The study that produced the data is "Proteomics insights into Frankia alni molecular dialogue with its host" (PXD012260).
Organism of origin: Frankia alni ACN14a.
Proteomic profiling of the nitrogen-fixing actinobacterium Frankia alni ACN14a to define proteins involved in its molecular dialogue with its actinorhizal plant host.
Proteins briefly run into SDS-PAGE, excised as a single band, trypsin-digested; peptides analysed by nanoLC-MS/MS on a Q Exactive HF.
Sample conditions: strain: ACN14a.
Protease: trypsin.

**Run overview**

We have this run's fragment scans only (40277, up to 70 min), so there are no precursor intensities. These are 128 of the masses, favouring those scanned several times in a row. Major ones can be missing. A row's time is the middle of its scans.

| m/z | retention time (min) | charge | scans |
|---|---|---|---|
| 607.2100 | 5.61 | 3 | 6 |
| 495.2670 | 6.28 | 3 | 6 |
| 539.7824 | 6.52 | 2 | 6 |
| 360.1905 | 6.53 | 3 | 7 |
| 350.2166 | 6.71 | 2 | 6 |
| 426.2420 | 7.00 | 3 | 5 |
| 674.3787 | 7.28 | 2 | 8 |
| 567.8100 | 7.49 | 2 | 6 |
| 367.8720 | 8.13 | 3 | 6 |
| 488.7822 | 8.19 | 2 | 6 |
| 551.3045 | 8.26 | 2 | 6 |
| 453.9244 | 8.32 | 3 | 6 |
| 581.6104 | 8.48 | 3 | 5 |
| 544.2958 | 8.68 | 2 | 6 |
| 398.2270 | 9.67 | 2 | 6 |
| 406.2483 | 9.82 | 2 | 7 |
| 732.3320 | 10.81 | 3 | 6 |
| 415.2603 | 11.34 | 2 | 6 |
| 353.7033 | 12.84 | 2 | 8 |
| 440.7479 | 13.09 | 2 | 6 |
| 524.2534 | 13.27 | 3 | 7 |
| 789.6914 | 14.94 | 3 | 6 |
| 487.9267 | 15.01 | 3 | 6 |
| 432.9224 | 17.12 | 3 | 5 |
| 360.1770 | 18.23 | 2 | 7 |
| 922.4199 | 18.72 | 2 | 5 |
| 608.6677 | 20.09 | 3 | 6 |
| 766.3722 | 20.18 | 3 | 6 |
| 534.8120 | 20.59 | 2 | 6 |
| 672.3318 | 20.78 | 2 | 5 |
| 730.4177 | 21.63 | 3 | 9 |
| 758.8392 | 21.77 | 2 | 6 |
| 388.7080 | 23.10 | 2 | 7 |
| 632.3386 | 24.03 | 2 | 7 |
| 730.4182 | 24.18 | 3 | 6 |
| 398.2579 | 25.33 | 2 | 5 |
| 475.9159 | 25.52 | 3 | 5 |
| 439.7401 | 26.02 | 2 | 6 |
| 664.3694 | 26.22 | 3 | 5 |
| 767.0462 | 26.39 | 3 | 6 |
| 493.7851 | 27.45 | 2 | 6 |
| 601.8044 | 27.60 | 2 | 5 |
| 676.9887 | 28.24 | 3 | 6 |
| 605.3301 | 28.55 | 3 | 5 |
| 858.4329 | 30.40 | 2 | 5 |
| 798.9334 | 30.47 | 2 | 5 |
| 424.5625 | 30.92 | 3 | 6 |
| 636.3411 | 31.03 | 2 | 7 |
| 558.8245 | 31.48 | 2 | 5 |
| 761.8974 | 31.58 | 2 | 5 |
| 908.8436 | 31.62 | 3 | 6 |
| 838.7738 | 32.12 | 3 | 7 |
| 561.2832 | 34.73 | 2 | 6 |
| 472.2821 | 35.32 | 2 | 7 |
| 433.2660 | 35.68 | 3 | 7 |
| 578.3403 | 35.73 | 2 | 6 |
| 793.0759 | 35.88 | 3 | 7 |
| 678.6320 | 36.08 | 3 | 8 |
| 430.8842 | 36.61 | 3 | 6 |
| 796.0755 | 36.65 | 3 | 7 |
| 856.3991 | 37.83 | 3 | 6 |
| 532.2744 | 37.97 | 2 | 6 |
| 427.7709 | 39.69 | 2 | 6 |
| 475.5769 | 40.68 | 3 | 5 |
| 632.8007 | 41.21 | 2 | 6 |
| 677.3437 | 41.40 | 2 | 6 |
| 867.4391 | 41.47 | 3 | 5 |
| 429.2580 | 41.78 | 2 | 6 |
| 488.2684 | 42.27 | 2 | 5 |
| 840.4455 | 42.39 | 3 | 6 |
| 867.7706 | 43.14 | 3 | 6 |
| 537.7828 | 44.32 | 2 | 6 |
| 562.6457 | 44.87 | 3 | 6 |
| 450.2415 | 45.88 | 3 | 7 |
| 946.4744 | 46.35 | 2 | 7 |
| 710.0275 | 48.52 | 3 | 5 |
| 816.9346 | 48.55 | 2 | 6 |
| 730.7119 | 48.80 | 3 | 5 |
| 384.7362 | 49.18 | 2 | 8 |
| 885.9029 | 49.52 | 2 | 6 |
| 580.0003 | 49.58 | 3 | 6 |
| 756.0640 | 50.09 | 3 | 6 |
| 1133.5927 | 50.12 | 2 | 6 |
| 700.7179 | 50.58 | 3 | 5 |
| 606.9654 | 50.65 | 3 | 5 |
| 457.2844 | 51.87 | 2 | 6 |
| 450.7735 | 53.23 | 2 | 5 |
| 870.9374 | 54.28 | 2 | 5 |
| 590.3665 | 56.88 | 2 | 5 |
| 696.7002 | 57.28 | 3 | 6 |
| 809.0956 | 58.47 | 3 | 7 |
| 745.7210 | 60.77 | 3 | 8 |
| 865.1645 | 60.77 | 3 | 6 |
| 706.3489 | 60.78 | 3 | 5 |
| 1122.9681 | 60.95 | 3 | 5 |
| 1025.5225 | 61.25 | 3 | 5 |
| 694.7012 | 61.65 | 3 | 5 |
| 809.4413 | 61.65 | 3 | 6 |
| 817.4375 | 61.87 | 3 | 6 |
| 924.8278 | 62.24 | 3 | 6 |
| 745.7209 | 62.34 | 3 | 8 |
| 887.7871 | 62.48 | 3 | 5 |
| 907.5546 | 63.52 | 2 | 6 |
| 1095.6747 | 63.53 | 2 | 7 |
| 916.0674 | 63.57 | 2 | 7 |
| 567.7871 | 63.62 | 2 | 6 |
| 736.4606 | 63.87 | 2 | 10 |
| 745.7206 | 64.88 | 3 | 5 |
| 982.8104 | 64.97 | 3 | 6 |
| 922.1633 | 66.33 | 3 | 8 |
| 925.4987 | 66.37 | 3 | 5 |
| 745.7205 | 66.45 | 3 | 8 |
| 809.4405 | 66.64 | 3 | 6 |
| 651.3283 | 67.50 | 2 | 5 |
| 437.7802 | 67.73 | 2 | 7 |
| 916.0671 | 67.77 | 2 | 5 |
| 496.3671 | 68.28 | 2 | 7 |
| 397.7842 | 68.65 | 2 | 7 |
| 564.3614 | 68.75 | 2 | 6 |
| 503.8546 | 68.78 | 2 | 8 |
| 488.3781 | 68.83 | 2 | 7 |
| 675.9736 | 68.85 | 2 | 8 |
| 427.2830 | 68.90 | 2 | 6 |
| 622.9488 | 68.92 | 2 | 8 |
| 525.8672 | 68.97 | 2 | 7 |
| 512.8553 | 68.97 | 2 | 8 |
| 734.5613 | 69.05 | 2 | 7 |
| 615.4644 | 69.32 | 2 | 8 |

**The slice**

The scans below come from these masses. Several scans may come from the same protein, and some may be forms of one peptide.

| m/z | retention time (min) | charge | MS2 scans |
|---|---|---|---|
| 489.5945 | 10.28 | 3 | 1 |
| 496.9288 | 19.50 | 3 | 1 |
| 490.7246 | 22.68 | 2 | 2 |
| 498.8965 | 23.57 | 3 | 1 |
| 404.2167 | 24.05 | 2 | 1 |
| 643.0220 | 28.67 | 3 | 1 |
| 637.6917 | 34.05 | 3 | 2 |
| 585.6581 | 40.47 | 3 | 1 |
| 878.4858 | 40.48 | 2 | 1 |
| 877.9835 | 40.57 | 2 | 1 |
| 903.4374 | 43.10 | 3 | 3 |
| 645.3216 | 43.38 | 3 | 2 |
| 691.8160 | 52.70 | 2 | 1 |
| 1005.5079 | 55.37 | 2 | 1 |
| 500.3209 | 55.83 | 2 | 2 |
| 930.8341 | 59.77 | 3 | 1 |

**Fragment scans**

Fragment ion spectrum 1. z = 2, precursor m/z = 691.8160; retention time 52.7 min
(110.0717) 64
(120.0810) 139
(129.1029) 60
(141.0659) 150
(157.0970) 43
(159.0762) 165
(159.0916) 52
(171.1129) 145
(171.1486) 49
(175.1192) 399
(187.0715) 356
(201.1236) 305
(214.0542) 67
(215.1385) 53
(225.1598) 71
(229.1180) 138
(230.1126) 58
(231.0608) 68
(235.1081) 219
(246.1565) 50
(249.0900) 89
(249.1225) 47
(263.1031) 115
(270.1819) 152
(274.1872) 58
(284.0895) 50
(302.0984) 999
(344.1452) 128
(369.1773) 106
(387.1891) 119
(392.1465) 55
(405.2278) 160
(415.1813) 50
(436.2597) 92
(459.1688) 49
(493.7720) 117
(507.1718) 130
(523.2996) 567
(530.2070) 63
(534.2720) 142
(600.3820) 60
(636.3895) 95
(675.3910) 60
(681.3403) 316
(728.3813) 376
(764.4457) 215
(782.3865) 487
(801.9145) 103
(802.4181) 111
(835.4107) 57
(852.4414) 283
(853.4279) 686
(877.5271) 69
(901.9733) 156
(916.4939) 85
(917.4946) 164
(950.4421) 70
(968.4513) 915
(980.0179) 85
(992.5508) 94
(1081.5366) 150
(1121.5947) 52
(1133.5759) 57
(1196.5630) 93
Peak labels: imm(F) = 120.08; a2 = 159.08; y1 = 175.12; b2 = 187.07; internal-DL-CO = 201.12; internal-DL = 229.12; internal-DD = 231.06; internal-TF = 249.12; y2 = 274.19; b3-H2O = 284.09; b3 = 302.10; internal-DDL = 344.15; a4 = 387.19; y3 = 405.23; b4 = 415.18; internal-DDLD = 459.17; b5 = 530.21; y4 = 534.27; y5 = 681.34; y6 = 782.39; y7-H2O = 835.41; y7 = 853.43; y8-H2O = 950.44; y8 = 968.45; y9 = 1081.54; y10 = 1196.56
ID: ADDLDATFEMVR [very strong, 99%]
Probable co-eluting peptide: DFEDIQIPPGPR (2+), giving b2 = 263.10; b3 = 392.15; b4 = 507.17; y5 = 523.30; y7 = 764.45; y8 = 877.53; y9 = 992.55; y10 = 1121.59

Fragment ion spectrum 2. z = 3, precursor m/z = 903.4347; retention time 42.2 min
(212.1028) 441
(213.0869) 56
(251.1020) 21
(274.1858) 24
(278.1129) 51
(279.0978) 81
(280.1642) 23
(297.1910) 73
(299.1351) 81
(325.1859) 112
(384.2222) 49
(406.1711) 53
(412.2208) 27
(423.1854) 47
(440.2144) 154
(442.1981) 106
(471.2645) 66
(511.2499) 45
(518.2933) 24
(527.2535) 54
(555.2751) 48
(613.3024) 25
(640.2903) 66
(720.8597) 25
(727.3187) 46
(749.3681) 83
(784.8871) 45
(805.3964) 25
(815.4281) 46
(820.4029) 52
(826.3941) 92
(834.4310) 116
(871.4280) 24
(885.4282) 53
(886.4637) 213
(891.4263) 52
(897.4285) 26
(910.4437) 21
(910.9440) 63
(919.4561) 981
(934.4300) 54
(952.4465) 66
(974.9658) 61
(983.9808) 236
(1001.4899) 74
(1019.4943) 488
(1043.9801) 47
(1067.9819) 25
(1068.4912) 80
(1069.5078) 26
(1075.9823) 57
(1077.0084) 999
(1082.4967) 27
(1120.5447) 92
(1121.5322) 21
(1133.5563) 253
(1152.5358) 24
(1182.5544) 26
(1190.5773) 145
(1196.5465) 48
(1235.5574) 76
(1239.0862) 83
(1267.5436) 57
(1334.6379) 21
Peak labels: none made
ID: unknown

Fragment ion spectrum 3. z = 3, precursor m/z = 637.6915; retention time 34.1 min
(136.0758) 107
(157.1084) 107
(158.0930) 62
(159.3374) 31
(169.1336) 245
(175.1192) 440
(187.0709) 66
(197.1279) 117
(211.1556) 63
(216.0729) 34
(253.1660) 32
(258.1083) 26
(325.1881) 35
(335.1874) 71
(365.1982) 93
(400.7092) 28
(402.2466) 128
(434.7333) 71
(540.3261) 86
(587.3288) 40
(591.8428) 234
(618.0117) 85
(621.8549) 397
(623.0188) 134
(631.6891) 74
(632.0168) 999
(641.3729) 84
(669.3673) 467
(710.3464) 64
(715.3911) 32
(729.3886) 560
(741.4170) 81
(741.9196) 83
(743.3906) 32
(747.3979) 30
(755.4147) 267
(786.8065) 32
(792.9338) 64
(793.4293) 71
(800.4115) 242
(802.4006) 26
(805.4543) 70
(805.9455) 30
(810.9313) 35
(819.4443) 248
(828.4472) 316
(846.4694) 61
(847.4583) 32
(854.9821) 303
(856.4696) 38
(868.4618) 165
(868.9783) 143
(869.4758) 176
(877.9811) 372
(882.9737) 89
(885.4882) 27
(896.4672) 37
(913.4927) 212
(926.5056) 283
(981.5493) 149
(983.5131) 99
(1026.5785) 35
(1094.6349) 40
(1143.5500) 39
Peak labels: y1-H2O = 157.11; y1-NH3 = 158.09; y1 = 175.12; internal-EQ = 258.11; b6^2 = 335.19; y6^2 = 365.20; b7^2 = 400.71; y3 = 402.25; y7-NH3^2 = 434.73; b5 = 540.33; b10^2 = 591.84; y10^2 = 621.85; parent-H2O^3 = 631.69; parent-NH3^3 = 632.02; a6 = 641.37; b6 = 669.37; y6 = 729.39; y12^2 = 743.39; b13^2 = 755.41; y13^2 = 792.93; y13^2 13C = 793.43; b7 = 800.41; b14-NH3^2 = 810.93; b14^2 = 819.44; y14^2 = 828.45; y7-NH3 = 868.46; b15^2 = 868.98; y15-NH3^2 = 869.48; y15^2 = 877.98; y7 = 885.49; b8-NH3 = 896.47; b8 = 913.49; y8-NH3 = 981.55; b9 = 1026.58; y9-NH3 = 1094.63
ID: RVAVNEMLIRPTEQVR [very strong, 99%]

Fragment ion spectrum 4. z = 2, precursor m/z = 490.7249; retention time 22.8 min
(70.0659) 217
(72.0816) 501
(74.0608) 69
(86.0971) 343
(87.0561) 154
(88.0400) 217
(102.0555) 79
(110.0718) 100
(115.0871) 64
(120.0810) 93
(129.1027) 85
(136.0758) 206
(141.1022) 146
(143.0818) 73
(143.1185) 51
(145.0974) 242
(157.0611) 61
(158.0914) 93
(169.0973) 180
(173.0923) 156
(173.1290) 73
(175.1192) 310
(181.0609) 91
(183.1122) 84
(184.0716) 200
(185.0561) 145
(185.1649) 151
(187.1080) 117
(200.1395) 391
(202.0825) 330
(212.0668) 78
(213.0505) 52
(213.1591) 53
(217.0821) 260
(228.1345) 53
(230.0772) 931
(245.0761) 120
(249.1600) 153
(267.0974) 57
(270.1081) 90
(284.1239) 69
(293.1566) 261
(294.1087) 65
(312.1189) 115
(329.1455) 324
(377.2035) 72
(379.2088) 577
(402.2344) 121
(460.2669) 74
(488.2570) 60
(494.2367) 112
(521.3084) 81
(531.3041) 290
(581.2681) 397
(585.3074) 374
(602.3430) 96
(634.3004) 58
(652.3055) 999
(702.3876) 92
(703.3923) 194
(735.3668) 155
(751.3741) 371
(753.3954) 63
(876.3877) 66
Peak labels: imm(V) = 72.08; a1 = 87.06; imm(D) = 88.04; imm(F) = 120.08; y1-NH3 = 158.09; y1 = 175.12; a2 = 202.08; b2-H2O = 212.07; b2-NH3 = 213.05; b2 = 230.08; b3-NH3 = 312.12; b3 = 329.15; y3 = 379.21; y4 = 494.24; y5 = 581.27; y6-H2O = 634.30; y6 = 652.31; y7 = 751.37
ID: NDVASDGFR [very strong, 99%]

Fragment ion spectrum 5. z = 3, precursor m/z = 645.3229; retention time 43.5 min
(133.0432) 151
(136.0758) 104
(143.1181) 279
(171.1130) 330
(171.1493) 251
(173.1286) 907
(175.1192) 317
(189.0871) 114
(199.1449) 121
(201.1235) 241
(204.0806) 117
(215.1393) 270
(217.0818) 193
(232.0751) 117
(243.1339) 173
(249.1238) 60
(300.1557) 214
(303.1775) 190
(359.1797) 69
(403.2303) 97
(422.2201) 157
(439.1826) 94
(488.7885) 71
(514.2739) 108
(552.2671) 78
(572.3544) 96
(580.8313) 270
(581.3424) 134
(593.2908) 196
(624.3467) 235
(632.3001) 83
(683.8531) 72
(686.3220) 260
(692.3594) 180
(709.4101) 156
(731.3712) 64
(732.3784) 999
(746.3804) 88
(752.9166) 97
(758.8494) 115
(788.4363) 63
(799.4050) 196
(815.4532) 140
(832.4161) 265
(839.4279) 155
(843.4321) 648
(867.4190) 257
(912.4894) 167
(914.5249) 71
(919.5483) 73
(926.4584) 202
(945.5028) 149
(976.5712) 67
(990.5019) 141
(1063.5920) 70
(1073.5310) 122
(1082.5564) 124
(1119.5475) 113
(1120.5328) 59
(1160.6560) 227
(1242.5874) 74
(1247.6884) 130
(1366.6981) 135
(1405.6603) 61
Peak labels: imm(C(cam)) = 133.04; imm(Y) = 136.08; a2 = 173.13; y1 = 175.12; b2 = 201.12; y3 = 403.23; b10-H2O^2 = 593.29; y5 = 632.30; b6 = 692.36; y6 = 731.37; y12-NH3^2 = 758.85; y7 = 832.42; y14^2 = 867.42; y8 = 945.50; y9 = 1082.56; y10 = 1242.59; y11 = 1405.66
ID: TVSLQYC[+57.0215]HITVNDLDR [strong, 90%]

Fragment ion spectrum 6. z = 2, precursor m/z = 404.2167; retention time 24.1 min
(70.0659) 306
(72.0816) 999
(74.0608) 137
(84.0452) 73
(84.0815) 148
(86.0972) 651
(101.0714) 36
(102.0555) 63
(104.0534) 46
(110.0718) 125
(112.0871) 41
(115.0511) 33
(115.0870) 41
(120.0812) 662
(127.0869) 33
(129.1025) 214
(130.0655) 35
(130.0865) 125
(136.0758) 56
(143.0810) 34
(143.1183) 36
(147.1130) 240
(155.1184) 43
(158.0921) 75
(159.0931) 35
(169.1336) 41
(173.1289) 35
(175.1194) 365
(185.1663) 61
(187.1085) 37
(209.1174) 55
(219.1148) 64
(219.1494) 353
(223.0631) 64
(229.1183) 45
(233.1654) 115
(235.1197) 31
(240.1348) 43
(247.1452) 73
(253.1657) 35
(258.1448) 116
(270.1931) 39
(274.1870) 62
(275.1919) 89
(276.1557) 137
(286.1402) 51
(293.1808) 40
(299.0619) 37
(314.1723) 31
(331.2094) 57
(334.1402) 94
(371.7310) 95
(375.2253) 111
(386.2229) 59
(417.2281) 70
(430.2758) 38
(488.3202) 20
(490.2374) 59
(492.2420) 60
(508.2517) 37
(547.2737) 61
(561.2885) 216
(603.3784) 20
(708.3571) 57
Peak labels: imm(V) = 72.08; imm(E-H2O) = 84.05; imm(K-NH3) = 84.08; imm(E) = 102.06; imm(F) = 120.08; y1-H2O = 129.10; y1-NH3 = 130.09; y1 = 147.11; internal-FA = 219.11; a2 = 219.15; internal-VE = 229.12; b2 = 247.15; y2-H2O = 258.14; y2 = 276.16; internal-ADV = 286.14; internal-FAD = 334.14; y3 = 375.23; y5 = 561.29; y6 = 708.36
ID: VFADVEK [strong, 85%]

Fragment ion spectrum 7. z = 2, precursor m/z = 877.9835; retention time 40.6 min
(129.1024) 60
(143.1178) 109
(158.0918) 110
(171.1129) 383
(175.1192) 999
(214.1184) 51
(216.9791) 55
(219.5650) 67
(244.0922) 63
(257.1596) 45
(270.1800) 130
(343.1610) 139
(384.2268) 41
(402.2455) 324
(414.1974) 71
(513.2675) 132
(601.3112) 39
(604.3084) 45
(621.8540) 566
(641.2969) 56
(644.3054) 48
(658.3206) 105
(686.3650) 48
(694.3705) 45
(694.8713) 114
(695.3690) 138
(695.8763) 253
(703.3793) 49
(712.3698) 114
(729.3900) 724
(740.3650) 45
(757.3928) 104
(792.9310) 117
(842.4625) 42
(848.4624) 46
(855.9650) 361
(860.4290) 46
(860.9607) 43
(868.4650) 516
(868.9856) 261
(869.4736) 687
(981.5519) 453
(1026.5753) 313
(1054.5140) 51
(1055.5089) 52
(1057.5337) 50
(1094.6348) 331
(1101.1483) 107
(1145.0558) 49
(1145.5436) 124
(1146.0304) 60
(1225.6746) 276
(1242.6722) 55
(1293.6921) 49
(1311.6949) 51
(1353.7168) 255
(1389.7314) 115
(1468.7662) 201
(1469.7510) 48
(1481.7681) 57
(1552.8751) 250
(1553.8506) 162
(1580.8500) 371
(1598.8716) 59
Relative to scan 3, this peptide measures about 156.10 Da lighter. The peaks in common include scan 3's y1, y3, y6, y10^2 and y13^2. Shifted by that mass: that scan's b5 to 384.23 (b4 here), b6 to 513.27 (b5 here), b7 to 644.31 (b6 here), b8 to 757.39 (b7 here).
Peak labels: a2 = 143.12; y1-NH3 = 158.09; b2 = 171.11; y1 = 175.12; internal-VN = 214.12; internal-NE = 244.09; y2-NH3 = 257.16; b3 = 270.18; internal-VNE = 343.16; b4 = 384.23; y3 = 402.25; internal-AVNE = 414.20; b5 = 513.27; y10^2 = 621.85; b6 = 644.31; y6-NH3 = 712.37; y6 = 729.39; b7-NH3 = 740.37; b7 = 757.39; y13^2 = 792.93; y7-NH3 = 868.47; parent-H2O^2 = 868.99; parent-NH3^2 = 869.47; y8-NH3 = 981.55; b9 = 1026.58; y9-NH3 = 1094.63; y10-NH3 = 1225.67; b12 = 1353.72; y12-NH3 = 1468.77; b13 = 1481.77; b14 = 1580.85
ID: VAVNEMLIRPTEQVR [very strong, 99%]

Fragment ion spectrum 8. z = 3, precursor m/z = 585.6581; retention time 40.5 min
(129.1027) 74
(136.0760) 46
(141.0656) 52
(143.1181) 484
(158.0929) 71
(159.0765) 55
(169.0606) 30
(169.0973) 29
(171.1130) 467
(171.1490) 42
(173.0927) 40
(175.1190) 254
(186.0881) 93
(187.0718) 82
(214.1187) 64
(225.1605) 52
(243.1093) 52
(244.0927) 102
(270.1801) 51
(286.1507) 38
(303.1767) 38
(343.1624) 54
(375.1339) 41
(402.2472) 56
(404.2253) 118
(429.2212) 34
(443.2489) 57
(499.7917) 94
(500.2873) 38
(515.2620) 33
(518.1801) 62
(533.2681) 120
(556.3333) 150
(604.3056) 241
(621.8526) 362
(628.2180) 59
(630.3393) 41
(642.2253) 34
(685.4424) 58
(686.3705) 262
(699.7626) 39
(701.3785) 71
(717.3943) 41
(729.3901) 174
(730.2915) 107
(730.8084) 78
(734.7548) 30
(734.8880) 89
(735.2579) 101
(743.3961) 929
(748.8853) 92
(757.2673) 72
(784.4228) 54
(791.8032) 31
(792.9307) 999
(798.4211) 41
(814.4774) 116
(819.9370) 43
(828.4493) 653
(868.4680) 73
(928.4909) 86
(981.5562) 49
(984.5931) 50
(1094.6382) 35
The same neutral mass as scan 7, in a different charge state and at about the same time. Shared peaks include scan 7's b2, b3, y1, y3, y6, y10^2 and y13^2.
Peak labels: a2 = 143.12; y1-NH3 = 158.09; b2 = 171.11; y1 = 175.12; internal-VN = 214.12; internal-NE = 244.09; b3 = 270.18; internal-VNE = 343.16; internal-NEM = 375.13; y3 = 402.25; y7^2 = 443.25; y8^2 = 499.79; y9^2 = 556.33; y10^2 = 621.85; y11^2 = 686.37; y6 = 729.39; y12-NH3^2 = 734.89; y12^2 = 743.40; y13-NH3^2 = 784.42; y13^2 = 792.93; y14-NH3^2 = 819.94; y14^2 = 828.45; y7-NH3 = 868.47; y8-NH3 = 981.56; y9-NH3 = 1094.64
ID: VAVNEMLIRPTEQVR [very strong, 98%]

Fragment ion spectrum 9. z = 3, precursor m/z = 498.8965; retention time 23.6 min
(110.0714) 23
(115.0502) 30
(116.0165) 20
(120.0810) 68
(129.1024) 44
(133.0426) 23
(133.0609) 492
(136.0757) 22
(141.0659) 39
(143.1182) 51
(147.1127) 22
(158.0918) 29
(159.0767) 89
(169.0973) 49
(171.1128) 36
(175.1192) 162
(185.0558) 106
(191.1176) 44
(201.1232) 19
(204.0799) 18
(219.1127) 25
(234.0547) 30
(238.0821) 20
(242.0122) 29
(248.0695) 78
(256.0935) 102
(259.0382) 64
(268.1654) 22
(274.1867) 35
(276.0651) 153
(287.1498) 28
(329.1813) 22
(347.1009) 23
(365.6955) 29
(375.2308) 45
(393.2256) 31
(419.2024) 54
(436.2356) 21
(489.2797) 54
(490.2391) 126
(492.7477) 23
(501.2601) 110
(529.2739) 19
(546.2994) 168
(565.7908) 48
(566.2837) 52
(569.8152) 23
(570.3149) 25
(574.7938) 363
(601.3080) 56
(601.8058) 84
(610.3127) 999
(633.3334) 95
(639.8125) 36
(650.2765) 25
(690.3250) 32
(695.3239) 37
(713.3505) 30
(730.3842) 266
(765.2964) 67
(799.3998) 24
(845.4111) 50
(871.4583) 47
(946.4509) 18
Peak labels: imm(F) = 120.08; imm(C(cam)) = 133.04; y1-NH3 = 158.09; y1 = 175.12; internal-AF-CO = 191.12; internal-TV = 201.12; internal-AF = 219.11; a2 = 248.07; y2 = 274.19; b2 = 276.07; b3 = 347.10; y7^2 = 365.70; y3 = 375.23; internal-FRD = 419.20; y4 = 489.28; internal-AFRD = 490.24; y9-NH3^2 = 492.75; y9^2 = 501.26; y5-NH3 = 529.27; y5 = 546.30; y10-H2O^2 = 565.79; y10-NH3^2 = 566.28; y10^2 = 574.79; y11-H2O^2 = 601.31; y11^2 = 610.31; y6 = 633.33; b5 = 650.28; y12^2 = 690.33; y7-NH3 = 713.35; y7 = 730.38; b6 = 765.30; y8 = 845.41
ID: DC[+57.0215]AFRDPSGNTVR [very strong, 99%]

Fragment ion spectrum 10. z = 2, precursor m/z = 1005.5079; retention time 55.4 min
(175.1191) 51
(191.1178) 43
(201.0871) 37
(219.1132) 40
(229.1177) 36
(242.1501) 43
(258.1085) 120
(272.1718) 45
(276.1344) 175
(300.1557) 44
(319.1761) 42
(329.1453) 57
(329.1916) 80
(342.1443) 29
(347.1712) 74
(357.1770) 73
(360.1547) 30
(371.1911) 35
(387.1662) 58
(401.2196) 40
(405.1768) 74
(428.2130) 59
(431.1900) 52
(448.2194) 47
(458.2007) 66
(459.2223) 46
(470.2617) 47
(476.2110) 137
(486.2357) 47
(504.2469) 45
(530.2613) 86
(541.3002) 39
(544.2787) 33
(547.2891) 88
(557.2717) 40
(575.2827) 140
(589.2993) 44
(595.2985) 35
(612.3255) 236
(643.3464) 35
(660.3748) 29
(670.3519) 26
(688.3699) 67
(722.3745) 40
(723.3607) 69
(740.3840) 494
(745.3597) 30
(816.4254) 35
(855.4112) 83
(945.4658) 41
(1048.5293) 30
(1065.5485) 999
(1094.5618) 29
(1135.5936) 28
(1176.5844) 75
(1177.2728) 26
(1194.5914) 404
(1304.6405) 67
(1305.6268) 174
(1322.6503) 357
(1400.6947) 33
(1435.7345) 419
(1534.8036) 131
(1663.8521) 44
Peak labels: y1 = 175.12; a2 = 191.12; internal-AE = 201.09; b2 = 219.11; internal-EV = 229.12; internal-LQ = 242.15; internal-QE = 258.11; y2 = 272.17; b3 = 276.13; internal-AEV = 300.16; a4 = 319.18; y3 = 329.19; b4 = 347.17; internal-IDQ = 357.18; internal-LQE = 371.19; internal-FGAE = 405.18; a5 = 448.22; b5-H2O = 458.20; internal-EVLQ = 470.26; b5 = 476.21; a6 = 547.29; b6-H2O = 557.27; b6 = 575.28; y5-NH3 = 595.30; y5 = 612.33; a7 = 660.37; b7-H2O = 670.35; b7 = 688.37; y6-NH3 = 723.36; y6 = 740.38; b8 = 816.43; y7 = 855.41; b9 = 945.47; y9-NH3 = 1048.53; y9 = 1065.55; y10-H2O = 1176.58; y10 = 1194.59; y11-H2O = 1304.64; y11-NH3 = 1305.63; y11 = 1322.65; y12 = 1435.73; y13 = 1534.80; y14 = 1663.85
ID: AFGAEVLQEPIDQPWGPR [very strong, 99%]

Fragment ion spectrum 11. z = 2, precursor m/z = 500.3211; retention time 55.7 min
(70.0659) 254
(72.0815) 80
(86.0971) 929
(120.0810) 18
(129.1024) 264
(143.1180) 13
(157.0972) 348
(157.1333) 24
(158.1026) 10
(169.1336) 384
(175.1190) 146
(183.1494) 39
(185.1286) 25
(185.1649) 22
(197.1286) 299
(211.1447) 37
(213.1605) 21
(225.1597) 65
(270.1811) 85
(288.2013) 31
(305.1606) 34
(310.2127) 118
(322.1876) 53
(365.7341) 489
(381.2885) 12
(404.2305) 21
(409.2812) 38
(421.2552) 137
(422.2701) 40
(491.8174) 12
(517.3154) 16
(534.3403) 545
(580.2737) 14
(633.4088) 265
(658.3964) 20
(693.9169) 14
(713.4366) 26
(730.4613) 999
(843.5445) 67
Peak labels: imm(P) = 70.07; imm(V) = 72.08; imm(L/I) = 86.10; imm(F) = 120.08; a2 = 129.10; b2 = 157.10; b2 13C = 158.10; internal-PV-CO = 169.13; y1 = 175.12; internal-LP-CO = 183.15; internal-VL-CO = 185.16; internal-PV = 197.13; internal-LP = 211.14; internal-VL = 213.16; b3 = 270.18; y2-NH3 = 305.16; internal-VLP = 310.21; y2 = 322.19; y6^2 = 365.73; y3-NH3 = 404.23; internal-VLPV = 409.28; y3 = 421.26; y4-NH3 = 517.32; y4 = 534.34; y5 = 633.41; y6-NH3 = 713.44; y6 = 730.46; y7 = 843.54
ID: GVLPVIVFR [very strong, 99%]

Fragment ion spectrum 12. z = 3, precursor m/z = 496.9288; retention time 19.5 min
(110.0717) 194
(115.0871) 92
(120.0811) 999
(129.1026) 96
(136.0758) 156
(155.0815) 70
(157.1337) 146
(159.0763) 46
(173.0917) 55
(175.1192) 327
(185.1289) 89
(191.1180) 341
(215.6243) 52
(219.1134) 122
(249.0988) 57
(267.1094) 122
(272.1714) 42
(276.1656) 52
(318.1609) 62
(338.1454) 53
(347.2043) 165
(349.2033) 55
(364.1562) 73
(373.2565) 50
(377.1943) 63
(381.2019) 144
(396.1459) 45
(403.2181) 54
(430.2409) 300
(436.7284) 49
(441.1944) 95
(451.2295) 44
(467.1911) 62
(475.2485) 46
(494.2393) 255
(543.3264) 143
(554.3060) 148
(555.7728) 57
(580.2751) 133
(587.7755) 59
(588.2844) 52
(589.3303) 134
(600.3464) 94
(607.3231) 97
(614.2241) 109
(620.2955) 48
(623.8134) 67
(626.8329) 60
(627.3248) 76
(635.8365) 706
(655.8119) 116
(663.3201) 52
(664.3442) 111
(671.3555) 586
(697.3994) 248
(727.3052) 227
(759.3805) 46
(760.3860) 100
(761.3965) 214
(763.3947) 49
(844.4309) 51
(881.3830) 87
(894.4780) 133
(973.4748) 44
Peak labels: imm(H) = 110.07; imm(F) = 120.08; imm(Y) = 136.08; y1 = 175.12; a2 = 191.12; b2 = 219.11; y3 = 373.26; internal-YGR = 377.19; b9^2 = 494.24; y10^2 = 554.31; y5 = 589.33; y11-H2O^2 = 626.83; y11-NH3^2 = 627.32; y11^2 = 635.84; y12^2 = 671.36; b7 = 763.39; y8 = 894.48
ID: FAYGRPAHSEVVR [very strong, 99%]
Probable co-eluting peptide: LAEHEM[+15.9949]PGLM[+15.9949]ATR (3+), giving b2 = 185.13; y2 = 276.17; y3 = 347.20; b4 = 451.23; b5 = 580.28; y5 = 607.32; y6 = 664.34; b6 = 727.31; y7 = 761.40; b8 = 881.38

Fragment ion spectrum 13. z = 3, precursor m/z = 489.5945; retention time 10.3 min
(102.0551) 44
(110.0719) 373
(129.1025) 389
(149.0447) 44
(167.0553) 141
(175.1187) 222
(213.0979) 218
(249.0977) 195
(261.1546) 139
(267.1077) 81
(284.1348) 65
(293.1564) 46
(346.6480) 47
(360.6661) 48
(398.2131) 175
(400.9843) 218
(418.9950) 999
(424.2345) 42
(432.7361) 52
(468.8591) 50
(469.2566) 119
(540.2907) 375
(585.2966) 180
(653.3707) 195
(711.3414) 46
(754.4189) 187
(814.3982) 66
Peak labels: imm(E) = 102.06; imm(H) = 110.07; y1-H2O = 129.10; y3 = 261.15; y4 = 398.21; y9-H2O^2 = 432.74; y6 = 540.29; b6 = 585.30; y7 = 653.37; y8 = 754.42; b8 = 814.40
ID: KNAAAEQTLAAHGGK [very strong, 99%]

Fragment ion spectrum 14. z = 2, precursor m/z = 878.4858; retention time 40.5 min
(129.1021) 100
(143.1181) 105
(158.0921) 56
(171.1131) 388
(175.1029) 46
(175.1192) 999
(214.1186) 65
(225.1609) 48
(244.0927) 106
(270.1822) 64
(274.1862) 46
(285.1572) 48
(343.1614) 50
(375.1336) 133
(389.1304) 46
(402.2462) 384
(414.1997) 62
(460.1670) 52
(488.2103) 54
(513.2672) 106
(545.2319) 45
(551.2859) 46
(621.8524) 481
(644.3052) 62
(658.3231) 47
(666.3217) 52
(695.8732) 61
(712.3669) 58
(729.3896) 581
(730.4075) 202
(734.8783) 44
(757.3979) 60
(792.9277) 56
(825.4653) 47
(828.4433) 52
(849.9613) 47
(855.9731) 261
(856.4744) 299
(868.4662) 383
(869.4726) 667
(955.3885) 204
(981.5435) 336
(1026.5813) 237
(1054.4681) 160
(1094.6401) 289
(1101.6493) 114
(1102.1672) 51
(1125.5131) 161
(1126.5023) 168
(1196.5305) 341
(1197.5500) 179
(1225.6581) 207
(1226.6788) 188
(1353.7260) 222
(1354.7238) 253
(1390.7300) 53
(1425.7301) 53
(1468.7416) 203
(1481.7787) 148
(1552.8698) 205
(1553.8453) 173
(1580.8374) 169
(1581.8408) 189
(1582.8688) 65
Peak labels: a2 = 143.12; y1-NH3 = 158.09; b2 = 171.11; y1 = 175.12; internal-VN = 214.12; internal-NE = 244.09; b3 = 270.18; y2 = 274.19; internal-AVN = 285.16; internal-VNE = 343.16; internal-NEM = 375.13; y3 = 402.25; internal-AVNE = 414.20; b5 = 513.27; y10^2 = 621.85; b6 = 644.31; y6-NH3 = 712.37; y6 = 729.39; y12-NH3^2 = 734.88; b7 = 757.40; y13^2 = 792.93; y14^2 = 828.44; y7-NH3 = 868.47; parent-NH3^2 = 869.47; y8-NH3 = 981.54; b9 = 1026.58; y9-NH3 = 1094.64; y10-NH3 = 1225.66; b12 = 1353.73; y11-NH3 = 1354.72; y12-NH3 = 1468.74; b13 = 1481.78; b14 = 1580.84; b14 13C = 1581.84
ID: VAVNEMLIRPTEQVR isolated at M+1 [very strong, 99%]

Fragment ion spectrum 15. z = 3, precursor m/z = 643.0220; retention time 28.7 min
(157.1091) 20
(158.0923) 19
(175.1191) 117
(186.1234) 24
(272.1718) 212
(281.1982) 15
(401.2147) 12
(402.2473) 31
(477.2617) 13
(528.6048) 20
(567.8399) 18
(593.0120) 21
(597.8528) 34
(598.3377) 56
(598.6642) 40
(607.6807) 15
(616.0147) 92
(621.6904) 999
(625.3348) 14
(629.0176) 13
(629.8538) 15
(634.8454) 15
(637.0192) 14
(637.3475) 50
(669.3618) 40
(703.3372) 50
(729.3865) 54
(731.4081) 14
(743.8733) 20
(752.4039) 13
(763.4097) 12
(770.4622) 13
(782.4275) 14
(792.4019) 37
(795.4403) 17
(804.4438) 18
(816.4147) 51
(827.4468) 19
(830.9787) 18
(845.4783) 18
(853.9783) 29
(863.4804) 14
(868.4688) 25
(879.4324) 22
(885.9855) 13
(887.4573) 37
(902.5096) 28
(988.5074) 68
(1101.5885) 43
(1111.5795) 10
Against scan 3, this peptide measures about 15.99 Da heavier. Shared peaks include scan 3's b6, y1, y3 and y6. Shifted by that mass, divided by the ion's charge: scan 3's b7 to 816.41, b13^2 to 763.41, b14^2 to 827.45, y10^2 to 629.85, y15^2 to 885.99.
Peak labels: y1-H2O = 157.11; y1-NH3 = 158.09; y1 = 175.12; y3 = 402.25; y10-CH4SO^2 = 597.85; parent-CH4SO^3 = 621.69; y10^2 = 629.85; parent-H2O^3 = 637.02; parent-NH3^3 = 637.35; b6 = 669.36; y6 = 729.39; b7-CH4SO = 752.40; b13^2 = 763.41; y13-NH3^2 = 792.40; b7 = 816.41; b14^2 = 827.45; y15-CH4SO^2 = 853.98; y7-NH3 = 868.47; y15^2 = 885.99
ID: RVAVNEM[+15.9949]LIRPTEQVR [strong, 90%]

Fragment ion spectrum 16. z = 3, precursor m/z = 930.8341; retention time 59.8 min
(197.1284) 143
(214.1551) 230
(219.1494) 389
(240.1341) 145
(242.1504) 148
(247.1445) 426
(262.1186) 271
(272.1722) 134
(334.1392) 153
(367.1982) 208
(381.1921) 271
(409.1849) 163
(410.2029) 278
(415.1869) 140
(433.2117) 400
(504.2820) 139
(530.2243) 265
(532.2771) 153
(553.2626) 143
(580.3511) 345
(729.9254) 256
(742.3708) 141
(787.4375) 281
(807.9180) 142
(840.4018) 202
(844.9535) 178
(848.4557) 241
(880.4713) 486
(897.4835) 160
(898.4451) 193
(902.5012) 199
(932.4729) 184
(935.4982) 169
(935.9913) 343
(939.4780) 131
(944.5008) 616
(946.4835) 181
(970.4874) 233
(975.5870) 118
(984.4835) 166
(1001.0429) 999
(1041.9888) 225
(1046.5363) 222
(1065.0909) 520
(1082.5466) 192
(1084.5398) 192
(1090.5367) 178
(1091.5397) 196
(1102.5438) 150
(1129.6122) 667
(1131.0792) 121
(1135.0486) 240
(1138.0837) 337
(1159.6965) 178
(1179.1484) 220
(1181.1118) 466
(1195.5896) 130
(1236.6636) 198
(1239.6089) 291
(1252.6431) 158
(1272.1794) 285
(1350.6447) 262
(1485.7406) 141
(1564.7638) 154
Peak labels: internal-LQ-CO = 214.16; a2 = 219.15; internal-LQ = 242.15; b2 = 247.14; y2 = 272.17; internal-FAD = 334.14; b4 = 433.21; a5 = 504.28; b5 = 532.28; y10^2 = 580.35; y13^2 = 729.93; y14^2 = 787.44; y15^2 = 844.95; y23^3 = 848.46; y16^2 = 880.47; y24^3 = 897.48; b8 = 902.50; y17-H2O^2 = 935.50; y17-NH3^2 = 935.99; y17^2 = 944.50; y18^2 = 1001.04; y19^2 = 1065.09; y20^2 = 1129.61; y10 = 1159.70; y21^2 = 1179.15; y22^2 = 1236.66; y23^2 = 1272.18
ID: VFADVEKLQADDIADAIAYIVTRPR isolated at M+1 [very strong, 99%]

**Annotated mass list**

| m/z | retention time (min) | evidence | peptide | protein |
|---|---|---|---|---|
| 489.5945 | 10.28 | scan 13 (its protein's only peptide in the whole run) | KNAAAEQTLAAHGGK | kduD (rests on one peptide) |
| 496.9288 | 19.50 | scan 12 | FAYGRPAHSEVVR | Monooxygenase (Q0RNR4) |
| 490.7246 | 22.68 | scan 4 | NDVASDGFR | Lyase (Q0RP13) |
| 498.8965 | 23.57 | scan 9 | DC[+57.0215]AFRDPSGNTVR | Lyase (Q0RP13) |
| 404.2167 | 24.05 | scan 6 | VFADVEK | cad |
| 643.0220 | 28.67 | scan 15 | RVAVNEM[+15.9949]LIRPTEQVR | cad |
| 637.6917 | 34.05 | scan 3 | RVAVNEMLIRPTEQVR | cad |
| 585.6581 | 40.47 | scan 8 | VAVNEMLIRPTEQVR | cad |
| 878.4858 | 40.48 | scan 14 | VAVNEMLIRPTEQVR isolated at M+1 | cad |
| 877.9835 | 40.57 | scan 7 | VAVNEMLIRPTEQVR | cad |
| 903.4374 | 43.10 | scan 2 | unknown | - |
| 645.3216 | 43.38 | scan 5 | TVSLQYC[+57.0215]HITVNDLDR | Lyase (Q0RP13) |
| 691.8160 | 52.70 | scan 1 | ADDLDATFEMVR | Lyase (Q0RP13) |
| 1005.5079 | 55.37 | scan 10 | AFGAEVLQEPIDQPWGPR | Lyase (Q0RP13) |
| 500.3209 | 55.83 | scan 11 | GVLPVIVFR | Lyase (Q0RP13) |
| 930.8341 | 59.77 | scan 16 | VFADVEKLQADDIADAIAYIVTRPR isolated at M+1 | cad |

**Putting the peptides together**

- Scans 1, 4, 5, 9, 10 and 11: 6 peptides of Lyase (FRAAL2073, Q0RP13). These scans cover residues 2-17, 32-40 and 78-129 of its 136 residues.
- Scans 3, 6, 7, 8, 14, 15 and 16: 4 peptides of Clavaldehyde dehydrogenase (cad, Q0RGK7). These scans cover residues 210-250 of its 250 residues.